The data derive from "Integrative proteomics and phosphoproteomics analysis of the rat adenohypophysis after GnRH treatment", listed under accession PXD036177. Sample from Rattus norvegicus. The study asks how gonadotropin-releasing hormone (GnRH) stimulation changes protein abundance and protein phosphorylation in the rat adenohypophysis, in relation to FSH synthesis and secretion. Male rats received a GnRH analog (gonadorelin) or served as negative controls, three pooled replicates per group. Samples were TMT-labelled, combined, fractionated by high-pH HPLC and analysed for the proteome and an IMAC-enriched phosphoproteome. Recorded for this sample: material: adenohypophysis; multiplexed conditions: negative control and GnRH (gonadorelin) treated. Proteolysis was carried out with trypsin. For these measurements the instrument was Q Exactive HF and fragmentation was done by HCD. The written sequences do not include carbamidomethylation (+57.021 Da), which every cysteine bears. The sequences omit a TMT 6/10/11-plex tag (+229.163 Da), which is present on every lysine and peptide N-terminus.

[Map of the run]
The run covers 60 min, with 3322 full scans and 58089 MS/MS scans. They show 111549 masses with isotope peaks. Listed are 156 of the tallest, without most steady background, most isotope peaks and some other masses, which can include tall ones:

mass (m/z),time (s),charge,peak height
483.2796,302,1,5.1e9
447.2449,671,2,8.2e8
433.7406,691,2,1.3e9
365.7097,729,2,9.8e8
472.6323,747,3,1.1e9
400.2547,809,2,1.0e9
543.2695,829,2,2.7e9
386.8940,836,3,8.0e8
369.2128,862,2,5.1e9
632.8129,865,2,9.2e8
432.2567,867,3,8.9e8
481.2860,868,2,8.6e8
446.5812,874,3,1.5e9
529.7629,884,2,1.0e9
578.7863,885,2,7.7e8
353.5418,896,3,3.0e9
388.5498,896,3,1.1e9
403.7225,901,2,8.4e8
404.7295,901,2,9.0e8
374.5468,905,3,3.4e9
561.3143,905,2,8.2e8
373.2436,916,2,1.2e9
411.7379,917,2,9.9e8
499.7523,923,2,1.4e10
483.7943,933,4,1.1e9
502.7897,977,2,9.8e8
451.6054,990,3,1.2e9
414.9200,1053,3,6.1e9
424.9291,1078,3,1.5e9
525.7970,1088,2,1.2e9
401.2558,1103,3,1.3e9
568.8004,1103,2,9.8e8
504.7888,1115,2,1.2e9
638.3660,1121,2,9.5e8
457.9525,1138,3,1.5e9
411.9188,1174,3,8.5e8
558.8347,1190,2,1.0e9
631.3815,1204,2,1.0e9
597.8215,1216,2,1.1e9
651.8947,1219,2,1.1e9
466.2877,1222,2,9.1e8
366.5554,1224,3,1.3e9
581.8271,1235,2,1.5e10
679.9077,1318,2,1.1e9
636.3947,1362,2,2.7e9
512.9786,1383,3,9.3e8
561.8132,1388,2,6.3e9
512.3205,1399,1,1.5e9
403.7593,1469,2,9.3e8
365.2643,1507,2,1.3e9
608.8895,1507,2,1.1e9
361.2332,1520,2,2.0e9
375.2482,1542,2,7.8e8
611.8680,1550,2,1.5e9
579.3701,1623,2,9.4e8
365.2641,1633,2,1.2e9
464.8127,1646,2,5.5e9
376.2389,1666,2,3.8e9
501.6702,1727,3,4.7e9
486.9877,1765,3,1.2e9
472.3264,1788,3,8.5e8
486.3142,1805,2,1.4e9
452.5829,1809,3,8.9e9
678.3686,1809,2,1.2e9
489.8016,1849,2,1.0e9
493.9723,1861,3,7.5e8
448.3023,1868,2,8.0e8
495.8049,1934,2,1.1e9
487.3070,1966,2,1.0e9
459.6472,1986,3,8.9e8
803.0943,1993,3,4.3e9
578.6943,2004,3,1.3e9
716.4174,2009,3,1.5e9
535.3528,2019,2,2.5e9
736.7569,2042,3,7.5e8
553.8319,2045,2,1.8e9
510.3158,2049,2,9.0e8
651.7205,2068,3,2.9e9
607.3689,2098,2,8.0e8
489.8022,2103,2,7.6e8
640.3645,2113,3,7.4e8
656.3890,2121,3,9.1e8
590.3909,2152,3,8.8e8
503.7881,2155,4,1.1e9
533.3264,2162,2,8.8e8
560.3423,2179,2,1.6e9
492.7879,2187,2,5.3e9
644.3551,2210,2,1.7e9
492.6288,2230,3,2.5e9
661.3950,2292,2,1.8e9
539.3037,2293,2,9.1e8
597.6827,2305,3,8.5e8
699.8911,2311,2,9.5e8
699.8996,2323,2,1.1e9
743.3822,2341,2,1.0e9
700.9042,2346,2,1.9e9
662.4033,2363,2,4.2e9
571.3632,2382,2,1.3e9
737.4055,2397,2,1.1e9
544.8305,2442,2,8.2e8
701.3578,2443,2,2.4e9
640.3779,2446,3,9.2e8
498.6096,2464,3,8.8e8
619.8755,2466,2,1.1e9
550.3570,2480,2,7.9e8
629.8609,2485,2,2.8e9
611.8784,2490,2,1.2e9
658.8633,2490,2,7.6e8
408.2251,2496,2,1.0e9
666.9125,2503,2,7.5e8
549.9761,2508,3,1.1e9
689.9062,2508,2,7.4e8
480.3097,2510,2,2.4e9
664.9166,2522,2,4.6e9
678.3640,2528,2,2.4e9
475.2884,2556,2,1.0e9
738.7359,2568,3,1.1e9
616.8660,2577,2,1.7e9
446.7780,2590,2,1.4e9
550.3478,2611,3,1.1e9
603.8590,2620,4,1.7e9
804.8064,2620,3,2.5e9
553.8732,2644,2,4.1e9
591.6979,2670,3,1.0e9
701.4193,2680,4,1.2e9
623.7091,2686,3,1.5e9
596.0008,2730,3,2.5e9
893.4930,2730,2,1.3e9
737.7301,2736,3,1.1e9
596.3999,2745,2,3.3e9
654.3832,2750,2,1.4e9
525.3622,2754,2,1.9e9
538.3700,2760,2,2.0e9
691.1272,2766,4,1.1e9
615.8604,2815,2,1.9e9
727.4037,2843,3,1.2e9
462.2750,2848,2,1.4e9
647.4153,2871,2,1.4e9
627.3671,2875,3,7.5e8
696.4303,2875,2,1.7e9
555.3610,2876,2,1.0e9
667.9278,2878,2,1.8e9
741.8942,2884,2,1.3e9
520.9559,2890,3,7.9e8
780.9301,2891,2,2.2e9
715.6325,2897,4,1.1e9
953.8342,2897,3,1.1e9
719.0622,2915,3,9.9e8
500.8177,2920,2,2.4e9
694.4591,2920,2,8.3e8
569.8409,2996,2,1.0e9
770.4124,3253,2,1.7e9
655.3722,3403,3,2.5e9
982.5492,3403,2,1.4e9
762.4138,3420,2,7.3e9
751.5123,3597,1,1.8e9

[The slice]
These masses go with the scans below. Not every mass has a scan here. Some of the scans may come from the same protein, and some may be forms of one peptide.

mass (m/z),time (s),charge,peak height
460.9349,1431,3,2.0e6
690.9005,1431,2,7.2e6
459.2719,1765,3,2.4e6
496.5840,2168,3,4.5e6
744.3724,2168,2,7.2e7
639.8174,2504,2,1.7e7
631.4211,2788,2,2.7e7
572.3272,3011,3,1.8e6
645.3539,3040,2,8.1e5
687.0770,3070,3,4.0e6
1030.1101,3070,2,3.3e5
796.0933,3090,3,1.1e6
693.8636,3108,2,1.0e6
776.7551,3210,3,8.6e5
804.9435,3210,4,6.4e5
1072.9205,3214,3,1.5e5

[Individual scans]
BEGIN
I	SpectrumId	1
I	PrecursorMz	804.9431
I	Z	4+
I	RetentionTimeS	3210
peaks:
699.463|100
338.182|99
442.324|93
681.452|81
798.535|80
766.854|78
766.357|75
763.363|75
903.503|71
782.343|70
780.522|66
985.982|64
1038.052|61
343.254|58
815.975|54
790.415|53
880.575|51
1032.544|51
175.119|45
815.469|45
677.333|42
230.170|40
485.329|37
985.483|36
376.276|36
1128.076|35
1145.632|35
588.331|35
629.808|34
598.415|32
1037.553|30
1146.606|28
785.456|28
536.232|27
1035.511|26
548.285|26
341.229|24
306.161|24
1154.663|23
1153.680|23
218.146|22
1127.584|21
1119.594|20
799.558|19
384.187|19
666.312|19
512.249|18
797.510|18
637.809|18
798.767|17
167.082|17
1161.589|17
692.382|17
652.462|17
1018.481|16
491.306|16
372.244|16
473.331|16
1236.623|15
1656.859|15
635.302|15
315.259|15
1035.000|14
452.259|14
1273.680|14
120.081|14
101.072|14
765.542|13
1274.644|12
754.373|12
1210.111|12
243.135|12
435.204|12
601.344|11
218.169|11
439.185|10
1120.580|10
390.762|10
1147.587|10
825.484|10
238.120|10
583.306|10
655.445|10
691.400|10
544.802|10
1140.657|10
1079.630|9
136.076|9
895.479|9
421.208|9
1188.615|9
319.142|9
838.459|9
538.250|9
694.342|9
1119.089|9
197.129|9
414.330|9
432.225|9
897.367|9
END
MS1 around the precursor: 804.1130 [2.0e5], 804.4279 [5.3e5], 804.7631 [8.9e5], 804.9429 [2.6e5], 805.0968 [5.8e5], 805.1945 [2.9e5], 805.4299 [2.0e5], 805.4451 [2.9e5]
Call: AAILTVPPPEDVQPSAQQLELLELEMR
Confidence: firm, 99%
Fragment assignments: 101.072 imm(Q), 175.119 y_1, 230.170 whole tag, 306.161 y_2, 372.244 b_2, 384.187 int QPSA, 421.208 int PPPE, 435.204 y_3, 439.185 int PPED, 452.259 y_7++, 485.329 b_3, 512.249 int PSAQQ, 538.250 int PPEDV, 548.285 y_4, 598.415 b_4, 635.302 int PPPEDV, 666.312 int PPEDVQ, 677.333 y_5, 681.452 b_5-H2O, 692.382 y_11-H2O++, 699.463 b_5, 780.522 b_6-H2O, 790.415 y_6, 798.535 b_6, 903.503 y_7, 1032.544 y_8, 1145.632 y_9, 1161.589 y_20++, 1210.111 y_21++, 1273.680 y_10, 1656.859 y_14

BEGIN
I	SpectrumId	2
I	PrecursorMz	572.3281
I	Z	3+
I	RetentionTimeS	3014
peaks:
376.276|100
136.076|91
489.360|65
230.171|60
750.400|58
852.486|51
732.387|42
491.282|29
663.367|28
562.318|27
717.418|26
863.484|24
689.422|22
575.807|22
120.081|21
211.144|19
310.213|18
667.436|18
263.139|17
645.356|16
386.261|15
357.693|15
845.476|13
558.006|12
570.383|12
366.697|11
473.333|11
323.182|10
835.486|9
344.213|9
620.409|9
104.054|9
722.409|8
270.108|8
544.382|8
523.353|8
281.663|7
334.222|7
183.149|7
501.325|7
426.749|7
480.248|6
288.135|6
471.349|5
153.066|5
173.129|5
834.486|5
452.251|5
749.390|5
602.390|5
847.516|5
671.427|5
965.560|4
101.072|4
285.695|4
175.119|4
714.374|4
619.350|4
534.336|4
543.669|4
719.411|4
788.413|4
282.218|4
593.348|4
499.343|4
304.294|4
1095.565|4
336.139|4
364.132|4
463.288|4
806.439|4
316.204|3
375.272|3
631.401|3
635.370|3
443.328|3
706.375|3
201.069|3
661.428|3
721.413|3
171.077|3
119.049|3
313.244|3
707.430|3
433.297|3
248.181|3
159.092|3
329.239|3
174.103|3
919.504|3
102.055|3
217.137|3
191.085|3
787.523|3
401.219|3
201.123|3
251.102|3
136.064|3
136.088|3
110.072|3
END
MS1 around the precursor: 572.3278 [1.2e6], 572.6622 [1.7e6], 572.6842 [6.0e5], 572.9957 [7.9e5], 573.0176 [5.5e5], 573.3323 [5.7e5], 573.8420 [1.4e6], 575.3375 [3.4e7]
Call: NFATSLYS[-18.0106]MIK
Confidence: good, 85%
Fragment assignments: 104.054 imm(M), 120.081 imm(F), 136.076 imm(Y), 173.129 int SL-CO, 201.069 int S[-18.0106]M, 201.123 int SL, 230.171 whole tag, 344.213 b_1, 364.132 int YS[-18.0106]M, 376.276 y_1, 426.749 y_5++, 463.288 a_2, 471.349 y_2-H2O, 489.360 y_2, 491.282 b_2, 562.318 b_3, 602.390 y_3-H2O, 635.370 a_4, 645.356 b_4-H2O, 663.367 b_4, 689.422 y_4, 722.409 a_5, 732.387 b_5-H2O, 750.400 b_5, 835.486 a_6, 845.476 b_6-H2O, 852.486 y_5, 863.484 b_6, 1095.565 b_8

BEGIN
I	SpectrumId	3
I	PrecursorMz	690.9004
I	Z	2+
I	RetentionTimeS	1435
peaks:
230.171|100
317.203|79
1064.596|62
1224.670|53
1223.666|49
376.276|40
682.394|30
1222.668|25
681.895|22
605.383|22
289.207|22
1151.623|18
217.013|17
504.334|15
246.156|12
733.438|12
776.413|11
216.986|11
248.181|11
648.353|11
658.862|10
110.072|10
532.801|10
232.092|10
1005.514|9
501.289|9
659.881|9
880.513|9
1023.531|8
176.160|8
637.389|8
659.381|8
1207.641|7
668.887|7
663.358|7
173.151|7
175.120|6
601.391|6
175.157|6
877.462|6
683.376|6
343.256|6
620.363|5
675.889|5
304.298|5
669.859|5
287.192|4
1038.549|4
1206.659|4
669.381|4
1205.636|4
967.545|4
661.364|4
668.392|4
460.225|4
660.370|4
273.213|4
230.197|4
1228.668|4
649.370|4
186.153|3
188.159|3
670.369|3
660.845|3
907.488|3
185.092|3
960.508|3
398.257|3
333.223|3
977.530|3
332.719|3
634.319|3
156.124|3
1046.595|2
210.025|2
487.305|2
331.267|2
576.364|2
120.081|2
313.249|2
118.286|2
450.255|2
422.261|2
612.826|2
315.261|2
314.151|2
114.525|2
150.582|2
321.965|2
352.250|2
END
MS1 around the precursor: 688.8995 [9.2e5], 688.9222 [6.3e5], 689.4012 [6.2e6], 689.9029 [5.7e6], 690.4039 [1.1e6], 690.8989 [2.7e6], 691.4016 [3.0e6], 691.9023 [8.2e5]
Call: SPSFQTQK
Confidence: firm, 99%
Fragment assignments: 120.081 imm(F), 185.092 int PS, 230.171 whole tag, 289.207 a_1, 317.203 b_1, 376.276 y_1, 487.305 y_2-NH3, 501.289 b_3, 504.334 y_2, 532.801 y_7++, 605.383 y_3, 620.363 a_4, 648.353 b_4, 681.895 precursor-H2O++, 682.394 precursor-NH3++, 733.438 y_4, 776.413 b_5, 877.462 b_6, 880.513 y_5, 967.545 y_6, 977.530 a_7, 1005.514 b_7, 1046.595 y_7-H2O, 1064.596 y_7

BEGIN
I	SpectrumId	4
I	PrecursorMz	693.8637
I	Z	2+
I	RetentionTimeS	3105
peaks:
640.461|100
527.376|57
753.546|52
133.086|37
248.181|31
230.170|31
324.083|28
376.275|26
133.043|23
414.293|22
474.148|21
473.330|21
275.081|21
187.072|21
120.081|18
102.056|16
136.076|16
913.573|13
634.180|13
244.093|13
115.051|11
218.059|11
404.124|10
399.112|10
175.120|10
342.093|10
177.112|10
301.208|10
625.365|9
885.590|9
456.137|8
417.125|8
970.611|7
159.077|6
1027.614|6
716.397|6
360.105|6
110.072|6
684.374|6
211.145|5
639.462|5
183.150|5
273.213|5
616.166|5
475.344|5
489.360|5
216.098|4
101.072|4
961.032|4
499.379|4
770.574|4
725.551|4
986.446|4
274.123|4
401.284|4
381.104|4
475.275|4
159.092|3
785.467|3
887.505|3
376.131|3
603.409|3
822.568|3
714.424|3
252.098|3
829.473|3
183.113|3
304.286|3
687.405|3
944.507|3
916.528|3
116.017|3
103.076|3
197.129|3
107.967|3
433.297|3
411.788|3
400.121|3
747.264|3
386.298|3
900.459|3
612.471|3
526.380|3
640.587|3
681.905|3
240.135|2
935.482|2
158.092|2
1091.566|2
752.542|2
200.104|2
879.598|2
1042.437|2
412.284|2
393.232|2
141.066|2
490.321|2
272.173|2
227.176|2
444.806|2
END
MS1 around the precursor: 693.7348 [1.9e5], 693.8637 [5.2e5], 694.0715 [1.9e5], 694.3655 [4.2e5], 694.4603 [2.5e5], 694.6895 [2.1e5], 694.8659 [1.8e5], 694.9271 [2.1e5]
Call: ALLLLCGGED[-18.0106]D
Confidence: speculative, 35%
Other possibilities: ALLLLCGGEDD[-18.0106] - speculative, 35%; ALLLLCGGE[-18.0106]DD - speculative, 25%
The peaks do not settle the modification site.
Fragment assignments (top candidate): 102.056 imm(E), 133.043 imm(C(cam)), 230.170 whole tag, 244.093 int GGE, 273.213 a_1, 275.081 int CGG, 301.208 b_1, 342.093 y_3-H2O, 360.105 y_3, 386.298 a_2, 399.112 y_4-H2O, 404.124 int CGGE, 414.293 b_2, 417.125 y_4, 456.137 y_5-H2O, 474.148 y_5, 499.379 a_3, 527.376 b_3, 612.471 a_4, 616.166 y_6-H2O, 634.180 y_6, 640.461 b_4, 725.551 a_5, 747.264 y_7, 753.546 b_5, 913.573 b_6, 1027.614 b_8

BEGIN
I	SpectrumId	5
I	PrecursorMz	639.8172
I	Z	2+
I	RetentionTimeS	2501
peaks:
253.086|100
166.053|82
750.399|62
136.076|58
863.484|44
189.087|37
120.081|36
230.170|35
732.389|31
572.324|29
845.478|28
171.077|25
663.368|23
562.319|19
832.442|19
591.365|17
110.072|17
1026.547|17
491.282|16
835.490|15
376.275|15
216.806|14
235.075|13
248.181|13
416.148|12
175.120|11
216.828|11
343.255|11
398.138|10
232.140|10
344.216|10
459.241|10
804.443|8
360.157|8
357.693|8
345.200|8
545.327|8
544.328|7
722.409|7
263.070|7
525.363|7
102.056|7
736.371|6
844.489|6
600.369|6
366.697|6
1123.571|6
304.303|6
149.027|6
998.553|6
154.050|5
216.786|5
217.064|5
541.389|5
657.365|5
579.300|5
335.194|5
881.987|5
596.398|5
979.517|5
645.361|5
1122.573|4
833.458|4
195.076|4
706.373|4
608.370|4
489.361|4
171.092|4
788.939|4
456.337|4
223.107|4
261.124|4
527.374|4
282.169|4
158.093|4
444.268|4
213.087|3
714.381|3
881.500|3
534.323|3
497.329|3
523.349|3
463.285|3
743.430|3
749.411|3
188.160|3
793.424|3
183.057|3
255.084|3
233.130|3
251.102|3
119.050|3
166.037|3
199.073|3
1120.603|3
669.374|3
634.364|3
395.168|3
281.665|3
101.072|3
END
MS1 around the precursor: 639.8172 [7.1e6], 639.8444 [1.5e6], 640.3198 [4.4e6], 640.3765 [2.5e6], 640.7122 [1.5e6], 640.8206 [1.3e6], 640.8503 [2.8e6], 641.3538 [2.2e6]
Relative to scan 2, the neutral mass is about 436.34 Da lighter. Recurring here: scan 2's b_1, b_2, b_3, b_4, b_5 and b_6. Moved by the same mass: that scan's y_4 to 253.086 (y_2 here), y_5 to 416.148 (y_3 here).
Call: NFATSLYSM[+15.9949]
Confidence: firm, 99%
Fragment assignments: 102.056 y_1-CH4SO, 120.081 imm(F), 136.076 imm(Y), 166.053 y_1, 189.087 y_2-CH4SO, 223.107 int YS-CO, 230.170 whole tag, 235.075 y_2-H2O, 251.102 int YS, 253.086 y_2, 344.216 b_1, 398.138 y_3-H2O, 416.148 y_3, 463.285 a_2, 491.282 b_2, 534.323 a_3, 562.319 b_3, 645.361 b_4-H2O, 663.368 b_4, 722.409 a_5, 732.389 b_5-H2O, 750.399 b_5, 835.490 a_6, 845.478 b_6-H2O, 863.484 b_6, 998.553 a_7, 1026.547 b_7

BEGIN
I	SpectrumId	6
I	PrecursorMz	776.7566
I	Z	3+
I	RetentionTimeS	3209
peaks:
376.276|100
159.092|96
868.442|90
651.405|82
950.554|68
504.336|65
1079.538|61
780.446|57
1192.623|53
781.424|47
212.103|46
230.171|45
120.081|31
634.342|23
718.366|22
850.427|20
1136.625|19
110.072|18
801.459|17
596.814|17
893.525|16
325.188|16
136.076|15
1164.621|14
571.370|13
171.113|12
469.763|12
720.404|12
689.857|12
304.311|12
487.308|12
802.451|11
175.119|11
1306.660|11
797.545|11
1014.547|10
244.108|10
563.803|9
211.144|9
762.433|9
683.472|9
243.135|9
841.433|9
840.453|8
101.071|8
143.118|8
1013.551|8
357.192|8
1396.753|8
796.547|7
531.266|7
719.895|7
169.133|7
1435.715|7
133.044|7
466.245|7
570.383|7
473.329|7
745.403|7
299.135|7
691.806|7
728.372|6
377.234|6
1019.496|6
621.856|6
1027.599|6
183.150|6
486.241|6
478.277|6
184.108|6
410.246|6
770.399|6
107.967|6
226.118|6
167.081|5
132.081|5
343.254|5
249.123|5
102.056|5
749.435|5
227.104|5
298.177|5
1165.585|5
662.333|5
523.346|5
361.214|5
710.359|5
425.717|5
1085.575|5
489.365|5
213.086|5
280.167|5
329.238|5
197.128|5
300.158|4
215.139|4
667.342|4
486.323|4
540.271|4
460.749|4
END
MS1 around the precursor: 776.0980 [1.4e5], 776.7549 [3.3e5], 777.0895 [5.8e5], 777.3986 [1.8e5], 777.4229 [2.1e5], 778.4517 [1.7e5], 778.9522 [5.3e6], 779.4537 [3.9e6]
Call: FQEFSPNLWGLEFQK
Confidence: firm, 99%
Fragment assignments: 101.071 imm(Q), 102.056 imm(E), 120.081 imm(F), 143.118 int GL-CO, 159.092 imm(W), 171.113 int GL, 184.108 int PN-CO, 212.103 int PN, 215.139 int LE-CO, 230.171 whole tag, 243.135 int LE, 244.108 int WG, 299.135 int SPN, 300.158 int GLE, 325.188 int PNL, 357.192 int LWG, 376.276 y_1, 486.323 y_2-H2O, 487.308 y_2-NH3, 504.336 y_2, 634.342 b_3, 651.405 y_3, 762.433 y_4-H2O, 780.446 y_4, 840.453 a_5, 850.427 b_5-H2O, 868.442 b_5, 893.525 y_5, 950.554 y_6, 1079.538 b_7, 1136.625 y_7, 1164.621 precursor++, 1192.623 b_8, 1435.715 b_10

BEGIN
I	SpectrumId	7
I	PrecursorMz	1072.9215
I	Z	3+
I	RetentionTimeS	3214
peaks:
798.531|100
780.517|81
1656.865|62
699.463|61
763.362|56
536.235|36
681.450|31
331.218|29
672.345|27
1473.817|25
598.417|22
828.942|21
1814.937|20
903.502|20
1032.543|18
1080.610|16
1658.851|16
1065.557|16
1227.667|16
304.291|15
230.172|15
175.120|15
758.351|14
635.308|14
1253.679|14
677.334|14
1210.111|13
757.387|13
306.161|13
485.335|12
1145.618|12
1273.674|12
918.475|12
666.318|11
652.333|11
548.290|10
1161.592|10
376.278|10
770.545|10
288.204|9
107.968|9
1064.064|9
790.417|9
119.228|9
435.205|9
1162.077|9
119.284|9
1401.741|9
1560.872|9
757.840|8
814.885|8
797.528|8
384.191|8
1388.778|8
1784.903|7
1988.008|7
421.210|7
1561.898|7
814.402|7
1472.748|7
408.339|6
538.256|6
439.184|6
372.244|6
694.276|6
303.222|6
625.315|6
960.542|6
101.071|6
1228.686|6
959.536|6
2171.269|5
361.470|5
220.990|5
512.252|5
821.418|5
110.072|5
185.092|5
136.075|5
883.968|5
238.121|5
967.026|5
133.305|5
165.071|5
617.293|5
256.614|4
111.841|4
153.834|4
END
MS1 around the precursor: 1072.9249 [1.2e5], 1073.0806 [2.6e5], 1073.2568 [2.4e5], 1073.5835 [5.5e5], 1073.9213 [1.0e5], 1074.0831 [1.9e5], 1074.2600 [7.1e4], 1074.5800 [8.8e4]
The same neutral mass as scan 1, in a different charge state and at about the same time. Shared peaks include scan 1's y_6, y_7, y_8, y_9, y_10, y_14, y_20++ and y_21++.
Call: AAILTVPPPEDVQPSAQQLELLELEMR
Confidence: firm, 99%
Fragment assignments: 101.071 imm(Q), 175.120 y_1, 185.092 int PS, 230.172 whole tag, 306.161 y_2, 372.244 b_2, 384.191 int QPSA, 421.210 int PPPE, 435.205 y_3, 439.184 int PPED, 485.335 b_3, 512.252 int PSAQQ, 536.235 int PPPED, 538.256 int PPEDV, 548.290 y_4, 598.417 b_4, 635.308 int PPPEDV, 677.334 y_5, 681.450 b_5-H2O, 699.463 b_5, 780.517 b_6-H2O, 790.417 y_6, 798.531 b_6, 828.942 y_14++, 883.968 y_15-H2O++, 903.502 y_7, 1032.543 y_8, 1145.618 y_9, 1161.592 y_20++, 1210.111 y_21++, 1273.674 y_10, 1401.741 y_11, 1560.872 b_13, 1656.865 y_14, 1784.903 y_15
Likely co-fragmented peptide: TPEDFVFPLLPNEELR, 2+, precursor 1073.08. Ions: 288.204 y_2, 672.345 b_4, 757.387 y_6, 918.475 b_6, 1080.610 y_9, 1388.778 b_10, 1473.817 y_12, 1814.937 y_15

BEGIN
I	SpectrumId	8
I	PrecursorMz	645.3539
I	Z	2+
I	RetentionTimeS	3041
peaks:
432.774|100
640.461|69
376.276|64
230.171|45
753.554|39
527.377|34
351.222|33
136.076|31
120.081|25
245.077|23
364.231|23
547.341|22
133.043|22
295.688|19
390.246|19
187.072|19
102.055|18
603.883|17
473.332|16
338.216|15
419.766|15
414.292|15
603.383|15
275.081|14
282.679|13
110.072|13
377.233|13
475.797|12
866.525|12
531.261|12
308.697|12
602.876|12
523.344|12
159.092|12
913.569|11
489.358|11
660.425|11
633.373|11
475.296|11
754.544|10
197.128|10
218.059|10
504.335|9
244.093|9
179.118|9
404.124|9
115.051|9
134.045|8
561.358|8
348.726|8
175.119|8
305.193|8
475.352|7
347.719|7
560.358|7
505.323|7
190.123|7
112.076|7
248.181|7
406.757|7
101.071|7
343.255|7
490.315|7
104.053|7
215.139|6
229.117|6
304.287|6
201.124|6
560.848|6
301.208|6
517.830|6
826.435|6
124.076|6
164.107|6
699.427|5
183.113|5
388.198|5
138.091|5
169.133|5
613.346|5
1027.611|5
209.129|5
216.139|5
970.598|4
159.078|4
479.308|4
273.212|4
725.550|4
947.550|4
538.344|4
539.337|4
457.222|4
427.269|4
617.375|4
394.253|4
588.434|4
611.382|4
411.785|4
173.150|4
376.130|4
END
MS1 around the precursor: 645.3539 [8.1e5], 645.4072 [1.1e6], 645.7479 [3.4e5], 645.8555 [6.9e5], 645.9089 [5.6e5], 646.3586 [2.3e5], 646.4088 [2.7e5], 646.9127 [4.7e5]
Call: ALLLLCGGED
Confidence: firm, 99%
Fragment assignments: 102.055 imm(E), 133.043 imm(C(cam)), 134.045 y_1, 230.171 whole tag, 245.077 y_2-H2O, 273.212 a_1, 301.208 b_1, 414.292 b_2, 527.377 b_3, 640.461 b_4, 913.569 b_6, 970.598 b_7, 1027.611 b_8

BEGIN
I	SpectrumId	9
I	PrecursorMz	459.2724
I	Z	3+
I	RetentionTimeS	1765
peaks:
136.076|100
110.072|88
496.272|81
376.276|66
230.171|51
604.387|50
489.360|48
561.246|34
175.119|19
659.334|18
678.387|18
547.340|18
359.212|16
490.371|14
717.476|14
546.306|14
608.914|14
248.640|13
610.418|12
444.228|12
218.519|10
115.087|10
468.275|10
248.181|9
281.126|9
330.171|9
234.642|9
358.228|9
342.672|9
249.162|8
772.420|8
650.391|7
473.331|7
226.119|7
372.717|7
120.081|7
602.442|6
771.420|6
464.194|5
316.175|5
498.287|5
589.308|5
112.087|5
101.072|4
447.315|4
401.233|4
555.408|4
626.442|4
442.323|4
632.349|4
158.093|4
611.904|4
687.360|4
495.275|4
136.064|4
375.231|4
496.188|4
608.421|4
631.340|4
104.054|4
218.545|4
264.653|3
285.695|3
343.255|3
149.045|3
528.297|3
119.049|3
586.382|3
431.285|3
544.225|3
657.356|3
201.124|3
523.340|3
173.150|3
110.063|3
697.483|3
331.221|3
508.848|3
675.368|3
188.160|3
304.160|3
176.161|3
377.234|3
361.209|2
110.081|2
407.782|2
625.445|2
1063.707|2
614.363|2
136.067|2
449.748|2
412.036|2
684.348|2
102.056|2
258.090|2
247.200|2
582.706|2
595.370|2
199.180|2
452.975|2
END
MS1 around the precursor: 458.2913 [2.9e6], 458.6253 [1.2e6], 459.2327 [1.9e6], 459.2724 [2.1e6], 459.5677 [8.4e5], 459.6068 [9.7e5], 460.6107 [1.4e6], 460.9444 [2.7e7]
Call: EHYIDLK
Confidence: firm, 99%
Fragment assignments: 102.056 imm(E), 110.072 imm(H), 136.076 imm(Y), 230.171 whole tag, 248.640 b_2++, 330.171 b_3++, 331.221 a_1, 359.212 b_1, 376.276 y_1, 444.228 b_5++, 468.275 a_2, 489.360 y_2, 496.272 b_2, 586.382 y_3-H2O, 604.387 y_3, 631.340 a_3, 659.334 b_3, 717.476 y_4, 772.420 b_4

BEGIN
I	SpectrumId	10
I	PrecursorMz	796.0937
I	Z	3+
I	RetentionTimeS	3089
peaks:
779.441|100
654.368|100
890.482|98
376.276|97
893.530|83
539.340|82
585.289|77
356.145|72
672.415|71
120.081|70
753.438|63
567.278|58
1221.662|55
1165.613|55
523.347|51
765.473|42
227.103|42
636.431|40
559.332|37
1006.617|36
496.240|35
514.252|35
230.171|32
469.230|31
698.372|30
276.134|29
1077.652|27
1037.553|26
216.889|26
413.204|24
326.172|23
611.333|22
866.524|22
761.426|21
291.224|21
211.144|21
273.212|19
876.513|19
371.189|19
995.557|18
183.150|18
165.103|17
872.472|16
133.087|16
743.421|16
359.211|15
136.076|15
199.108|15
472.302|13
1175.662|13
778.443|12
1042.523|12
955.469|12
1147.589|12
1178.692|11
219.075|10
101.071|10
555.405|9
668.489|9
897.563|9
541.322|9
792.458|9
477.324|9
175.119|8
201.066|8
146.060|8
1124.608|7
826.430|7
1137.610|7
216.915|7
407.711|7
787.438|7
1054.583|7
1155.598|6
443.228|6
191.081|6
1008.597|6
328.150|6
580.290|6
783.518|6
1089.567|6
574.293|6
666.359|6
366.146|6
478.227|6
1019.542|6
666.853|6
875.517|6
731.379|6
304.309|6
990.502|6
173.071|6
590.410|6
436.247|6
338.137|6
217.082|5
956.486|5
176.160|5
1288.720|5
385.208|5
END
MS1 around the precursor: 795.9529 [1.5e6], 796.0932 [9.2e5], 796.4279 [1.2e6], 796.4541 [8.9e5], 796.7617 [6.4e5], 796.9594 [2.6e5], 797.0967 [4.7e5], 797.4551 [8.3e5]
Call: EISLW[+31.9898]FQPEELVDYK
Confidence: good, 90%
Fragment assignments: 101.071 imm(Q), 120.081 imm(F), 136.076 imm(Y), 230.171 whole tag, 338.137 int PEE-H2O, 356.145 int PEE, 359.211 b_1, 376.276 y_1, 469.230 int PEEL, 472.302 b_2, 539.340 y_2, 541.322 b_3-H2O, 559.332 b_3, 611.333 y_8++, 654.368 y_3, 666.359 y_9-H2O++, 666.853 y_9-NH3++, 672.415 b_4, 753.438 y_4, 866.524 y_5, 872.472 b_5-H2O, 890.482 b_5, 995.557 y_6, 1019.542 b_6-H2O, 1037.553 b_6, 1124.608 y_7, 1137.610 a_7, 1165.613 b_7, 1221.662 y_8

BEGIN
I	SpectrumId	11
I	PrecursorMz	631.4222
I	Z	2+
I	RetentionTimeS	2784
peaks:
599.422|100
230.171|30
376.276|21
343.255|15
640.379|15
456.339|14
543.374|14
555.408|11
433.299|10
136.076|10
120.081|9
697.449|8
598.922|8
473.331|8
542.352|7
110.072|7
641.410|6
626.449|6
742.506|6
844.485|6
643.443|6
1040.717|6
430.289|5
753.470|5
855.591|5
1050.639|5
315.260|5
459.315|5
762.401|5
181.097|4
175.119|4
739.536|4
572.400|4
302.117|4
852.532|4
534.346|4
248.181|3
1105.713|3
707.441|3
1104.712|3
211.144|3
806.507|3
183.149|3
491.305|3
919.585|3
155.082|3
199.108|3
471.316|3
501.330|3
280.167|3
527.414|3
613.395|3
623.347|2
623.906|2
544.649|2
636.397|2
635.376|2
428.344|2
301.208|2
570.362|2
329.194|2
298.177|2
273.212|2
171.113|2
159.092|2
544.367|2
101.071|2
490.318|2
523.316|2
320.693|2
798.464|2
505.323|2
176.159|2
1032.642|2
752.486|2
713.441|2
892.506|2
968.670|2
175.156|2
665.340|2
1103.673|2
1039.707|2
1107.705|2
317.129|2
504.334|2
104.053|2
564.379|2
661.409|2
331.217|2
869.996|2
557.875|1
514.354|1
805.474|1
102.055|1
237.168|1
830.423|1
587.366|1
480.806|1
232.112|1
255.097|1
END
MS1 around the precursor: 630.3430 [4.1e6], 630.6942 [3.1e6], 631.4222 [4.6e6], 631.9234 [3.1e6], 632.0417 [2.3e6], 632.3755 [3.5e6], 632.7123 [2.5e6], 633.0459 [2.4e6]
Call: LIVALM[+15.9949]K
Confidence: good, 85%
Other possibilities: IIVAIM[+15.9949]K - speculative, 5%; ILVALM[+15.9949]K - speculative, 5%
These differ only by I and L, which have the same mass.
Fragment assignments (top candidate): 104.053 imm(M), 230.171 whole tag, 315.260 a_1, 343.255 b_1, 376.276 y_1, 428.344 a_2, 456.339 b_2, 459.315 y_2-CH4SO, 523.316 y_2, 527.414 a_3, 555.408 b_3, 572.400 y_3-CH4SO, 599.422 precursor-CH4SO++, 626.449 b_4, 636.397 y_3, 707.441 y_4, 739.536 b_5, 742.506 y_5-CH4SO, 806.507 y_5, 855.591 y_6-CH4SO, 919.585 y_6

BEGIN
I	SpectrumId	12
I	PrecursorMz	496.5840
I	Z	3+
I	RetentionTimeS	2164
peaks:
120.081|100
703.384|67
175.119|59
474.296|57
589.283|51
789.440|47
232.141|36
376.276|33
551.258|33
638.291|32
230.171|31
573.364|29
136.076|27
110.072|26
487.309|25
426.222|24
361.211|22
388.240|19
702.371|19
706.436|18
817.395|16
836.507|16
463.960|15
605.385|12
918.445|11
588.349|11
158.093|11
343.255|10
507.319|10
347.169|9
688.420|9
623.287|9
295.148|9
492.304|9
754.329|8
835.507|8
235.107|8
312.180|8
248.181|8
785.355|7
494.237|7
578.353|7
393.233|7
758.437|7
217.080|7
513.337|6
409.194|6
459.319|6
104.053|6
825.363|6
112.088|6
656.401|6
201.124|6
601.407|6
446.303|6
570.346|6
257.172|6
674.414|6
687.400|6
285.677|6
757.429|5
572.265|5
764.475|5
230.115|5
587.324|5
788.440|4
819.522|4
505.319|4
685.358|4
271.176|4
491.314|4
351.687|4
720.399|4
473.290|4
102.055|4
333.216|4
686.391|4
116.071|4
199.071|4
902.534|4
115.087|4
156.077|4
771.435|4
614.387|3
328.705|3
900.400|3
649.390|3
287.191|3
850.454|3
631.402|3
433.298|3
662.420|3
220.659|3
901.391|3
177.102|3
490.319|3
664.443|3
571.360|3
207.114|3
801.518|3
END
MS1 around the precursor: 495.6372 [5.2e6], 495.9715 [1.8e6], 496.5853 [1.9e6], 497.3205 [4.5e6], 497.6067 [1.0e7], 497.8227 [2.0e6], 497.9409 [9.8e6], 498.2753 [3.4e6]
Call: GTVTDFSGFDGR
Confidence: firm, 99%
Fragment assignments: 112.088 imm(R-NH3), 120.081 imm(F), 158.093 y_1-NH3, 175.119 y_1, 230.171 whole tag, 232.141 y_2, 287.191 b_1, 347.169 y_3, 388.240 b_2, 459.319 a_3, 487.309 b_3, 494.237 y_4, 551.258 y_5, 570.346 b_4-H2O, 638.291 y_6, 703.384 b_5, 785.355 y_7, 850.454 b_6
Likely co-fragmented peptide: DLEVALTHK, 3+, precursor 495.30. Ions: 376.276 y_1, 513.337 y_2, 587.324 b_3, 614.387 y_3, 686.391 b_4, 757.429 b_5

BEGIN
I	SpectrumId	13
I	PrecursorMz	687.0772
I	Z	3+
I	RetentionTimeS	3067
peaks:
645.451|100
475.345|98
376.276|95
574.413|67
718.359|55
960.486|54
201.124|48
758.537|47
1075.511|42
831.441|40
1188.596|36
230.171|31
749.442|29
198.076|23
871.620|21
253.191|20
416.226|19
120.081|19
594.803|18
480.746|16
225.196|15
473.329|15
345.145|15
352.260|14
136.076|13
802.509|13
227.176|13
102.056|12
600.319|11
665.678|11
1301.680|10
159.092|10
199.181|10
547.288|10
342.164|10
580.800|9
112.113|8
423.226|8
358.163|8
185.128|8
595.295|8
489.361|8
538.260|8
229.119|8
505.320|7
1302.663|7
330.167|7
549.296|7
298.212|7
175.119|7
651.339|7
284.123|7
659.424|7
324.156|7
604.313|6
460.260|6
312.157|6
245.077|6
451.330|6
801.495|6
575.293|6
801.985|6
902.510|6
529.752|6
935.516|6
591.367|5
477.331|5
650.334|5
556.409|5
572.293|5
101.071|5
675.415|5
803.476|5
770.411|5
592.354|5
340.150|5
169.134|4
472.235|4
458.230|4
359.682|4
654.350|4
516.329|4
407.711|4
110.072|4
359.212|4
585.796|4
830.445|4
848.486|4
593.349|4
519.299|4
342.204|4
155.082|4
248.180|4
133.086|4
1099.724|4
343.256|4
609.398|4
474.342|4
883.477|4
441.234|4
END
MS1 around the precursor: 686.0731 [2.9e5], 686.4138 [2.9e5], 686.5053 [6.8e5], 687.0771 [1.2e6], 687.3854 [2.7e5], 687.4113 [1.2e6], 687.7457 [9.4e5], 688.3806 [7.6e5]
Call: ETSGNLEN[+0.9840]LLLAVVK
Confidence: firm, 99%
Fragment assignments: 102.056 imm(E), 185.128 int LA, 199.181 int LL-CO, 201.124 int N[+0.9840]L-CO, 227.176 int LL, 229.119 int N[+0.9840]L, 230.171 whole tag, 245.077 int EN[+0.9840], 298.212 int LLA, 340.150 int LEN[+0.9840]-H2O, 342.204 int N[+0.9840]LL, 358.163 int LEN[+0.9840], 359.212 b_1, 376.276 y_1, 460.260 b_2, 475.345 y_2, 519.299 a_3, 547.288 b_3, 574.413 y_3, 604.313 b_4, 645.451 y_4, 718.359 b_5, 758.537 y_5, 831.441 b_6, 871.620 y_6, 960.486 b_7, 1075.511 b_8, 1099.724 y_8, 1188.596 b_9, 1301.680 b_10

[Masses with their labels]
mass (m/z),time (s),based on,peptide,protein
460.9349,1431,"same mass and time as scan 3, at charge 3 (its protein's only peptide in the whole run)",SPSFQTQK,Wipf3 (rests on one peptide)
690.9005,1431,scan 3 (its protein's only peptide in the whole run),SPSFQTQK,Wipf3 (rests on one peptide)
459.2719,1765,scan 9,EHYIDLK,Nme1
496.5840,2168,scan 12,GTVTDFSGFDGR,Anxa5
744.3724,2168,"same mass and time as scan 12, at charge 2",GTVTDFSGFDGR,Anxa5
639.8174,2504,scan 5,NFATSLYSM[+15.9949],Anxa5
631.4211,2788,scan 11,LIVALM[+15.9949]K,Anxa5
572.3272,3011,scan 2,NFATSLYS[-18.0106]MIK,Anxa5
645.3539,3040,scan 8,ALLLLCGGED,Anxa5
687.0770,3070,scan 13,ETSGNLEN[+0.9840]LLLAVVK,Anxa5
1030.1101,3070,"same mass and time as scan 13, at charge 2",ETSGNLEN[+0.9840]LLLAVVK,Anxa5
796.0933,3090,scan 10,EISLW[+31.9898]FQPEELVDYK,Nme1
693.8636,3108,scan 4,ALLLLCGGED[-18.0106]D (site uncertain),Anxa5
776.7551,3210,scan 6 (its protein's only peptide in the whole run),FQEFSPNLWGLEFQK,Efnb2 (rests on one peptide)
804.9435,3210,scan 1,AAILTVPPPEDVQPSAQQLELLELEMR,Caap1
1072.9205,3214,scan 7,AAILTVPPPEDVQPSAQQLELLELEMR,Caap1

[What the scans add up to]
- Scans 2, 4, 5, 8, 11, 12 and 13: 7 peptides of Annexin A5 (Anxa5, P14668). These scans cover residues 5-16, 78-84, 226-240, 289-299 and 309-319 of its 319 residues.
- Scans 9 and 10: 2 peptides of Nucleoside diphosphate kinase A (Nme1, Q05982). These scans cover residues 50-56 and 129-143 of its 152 residues.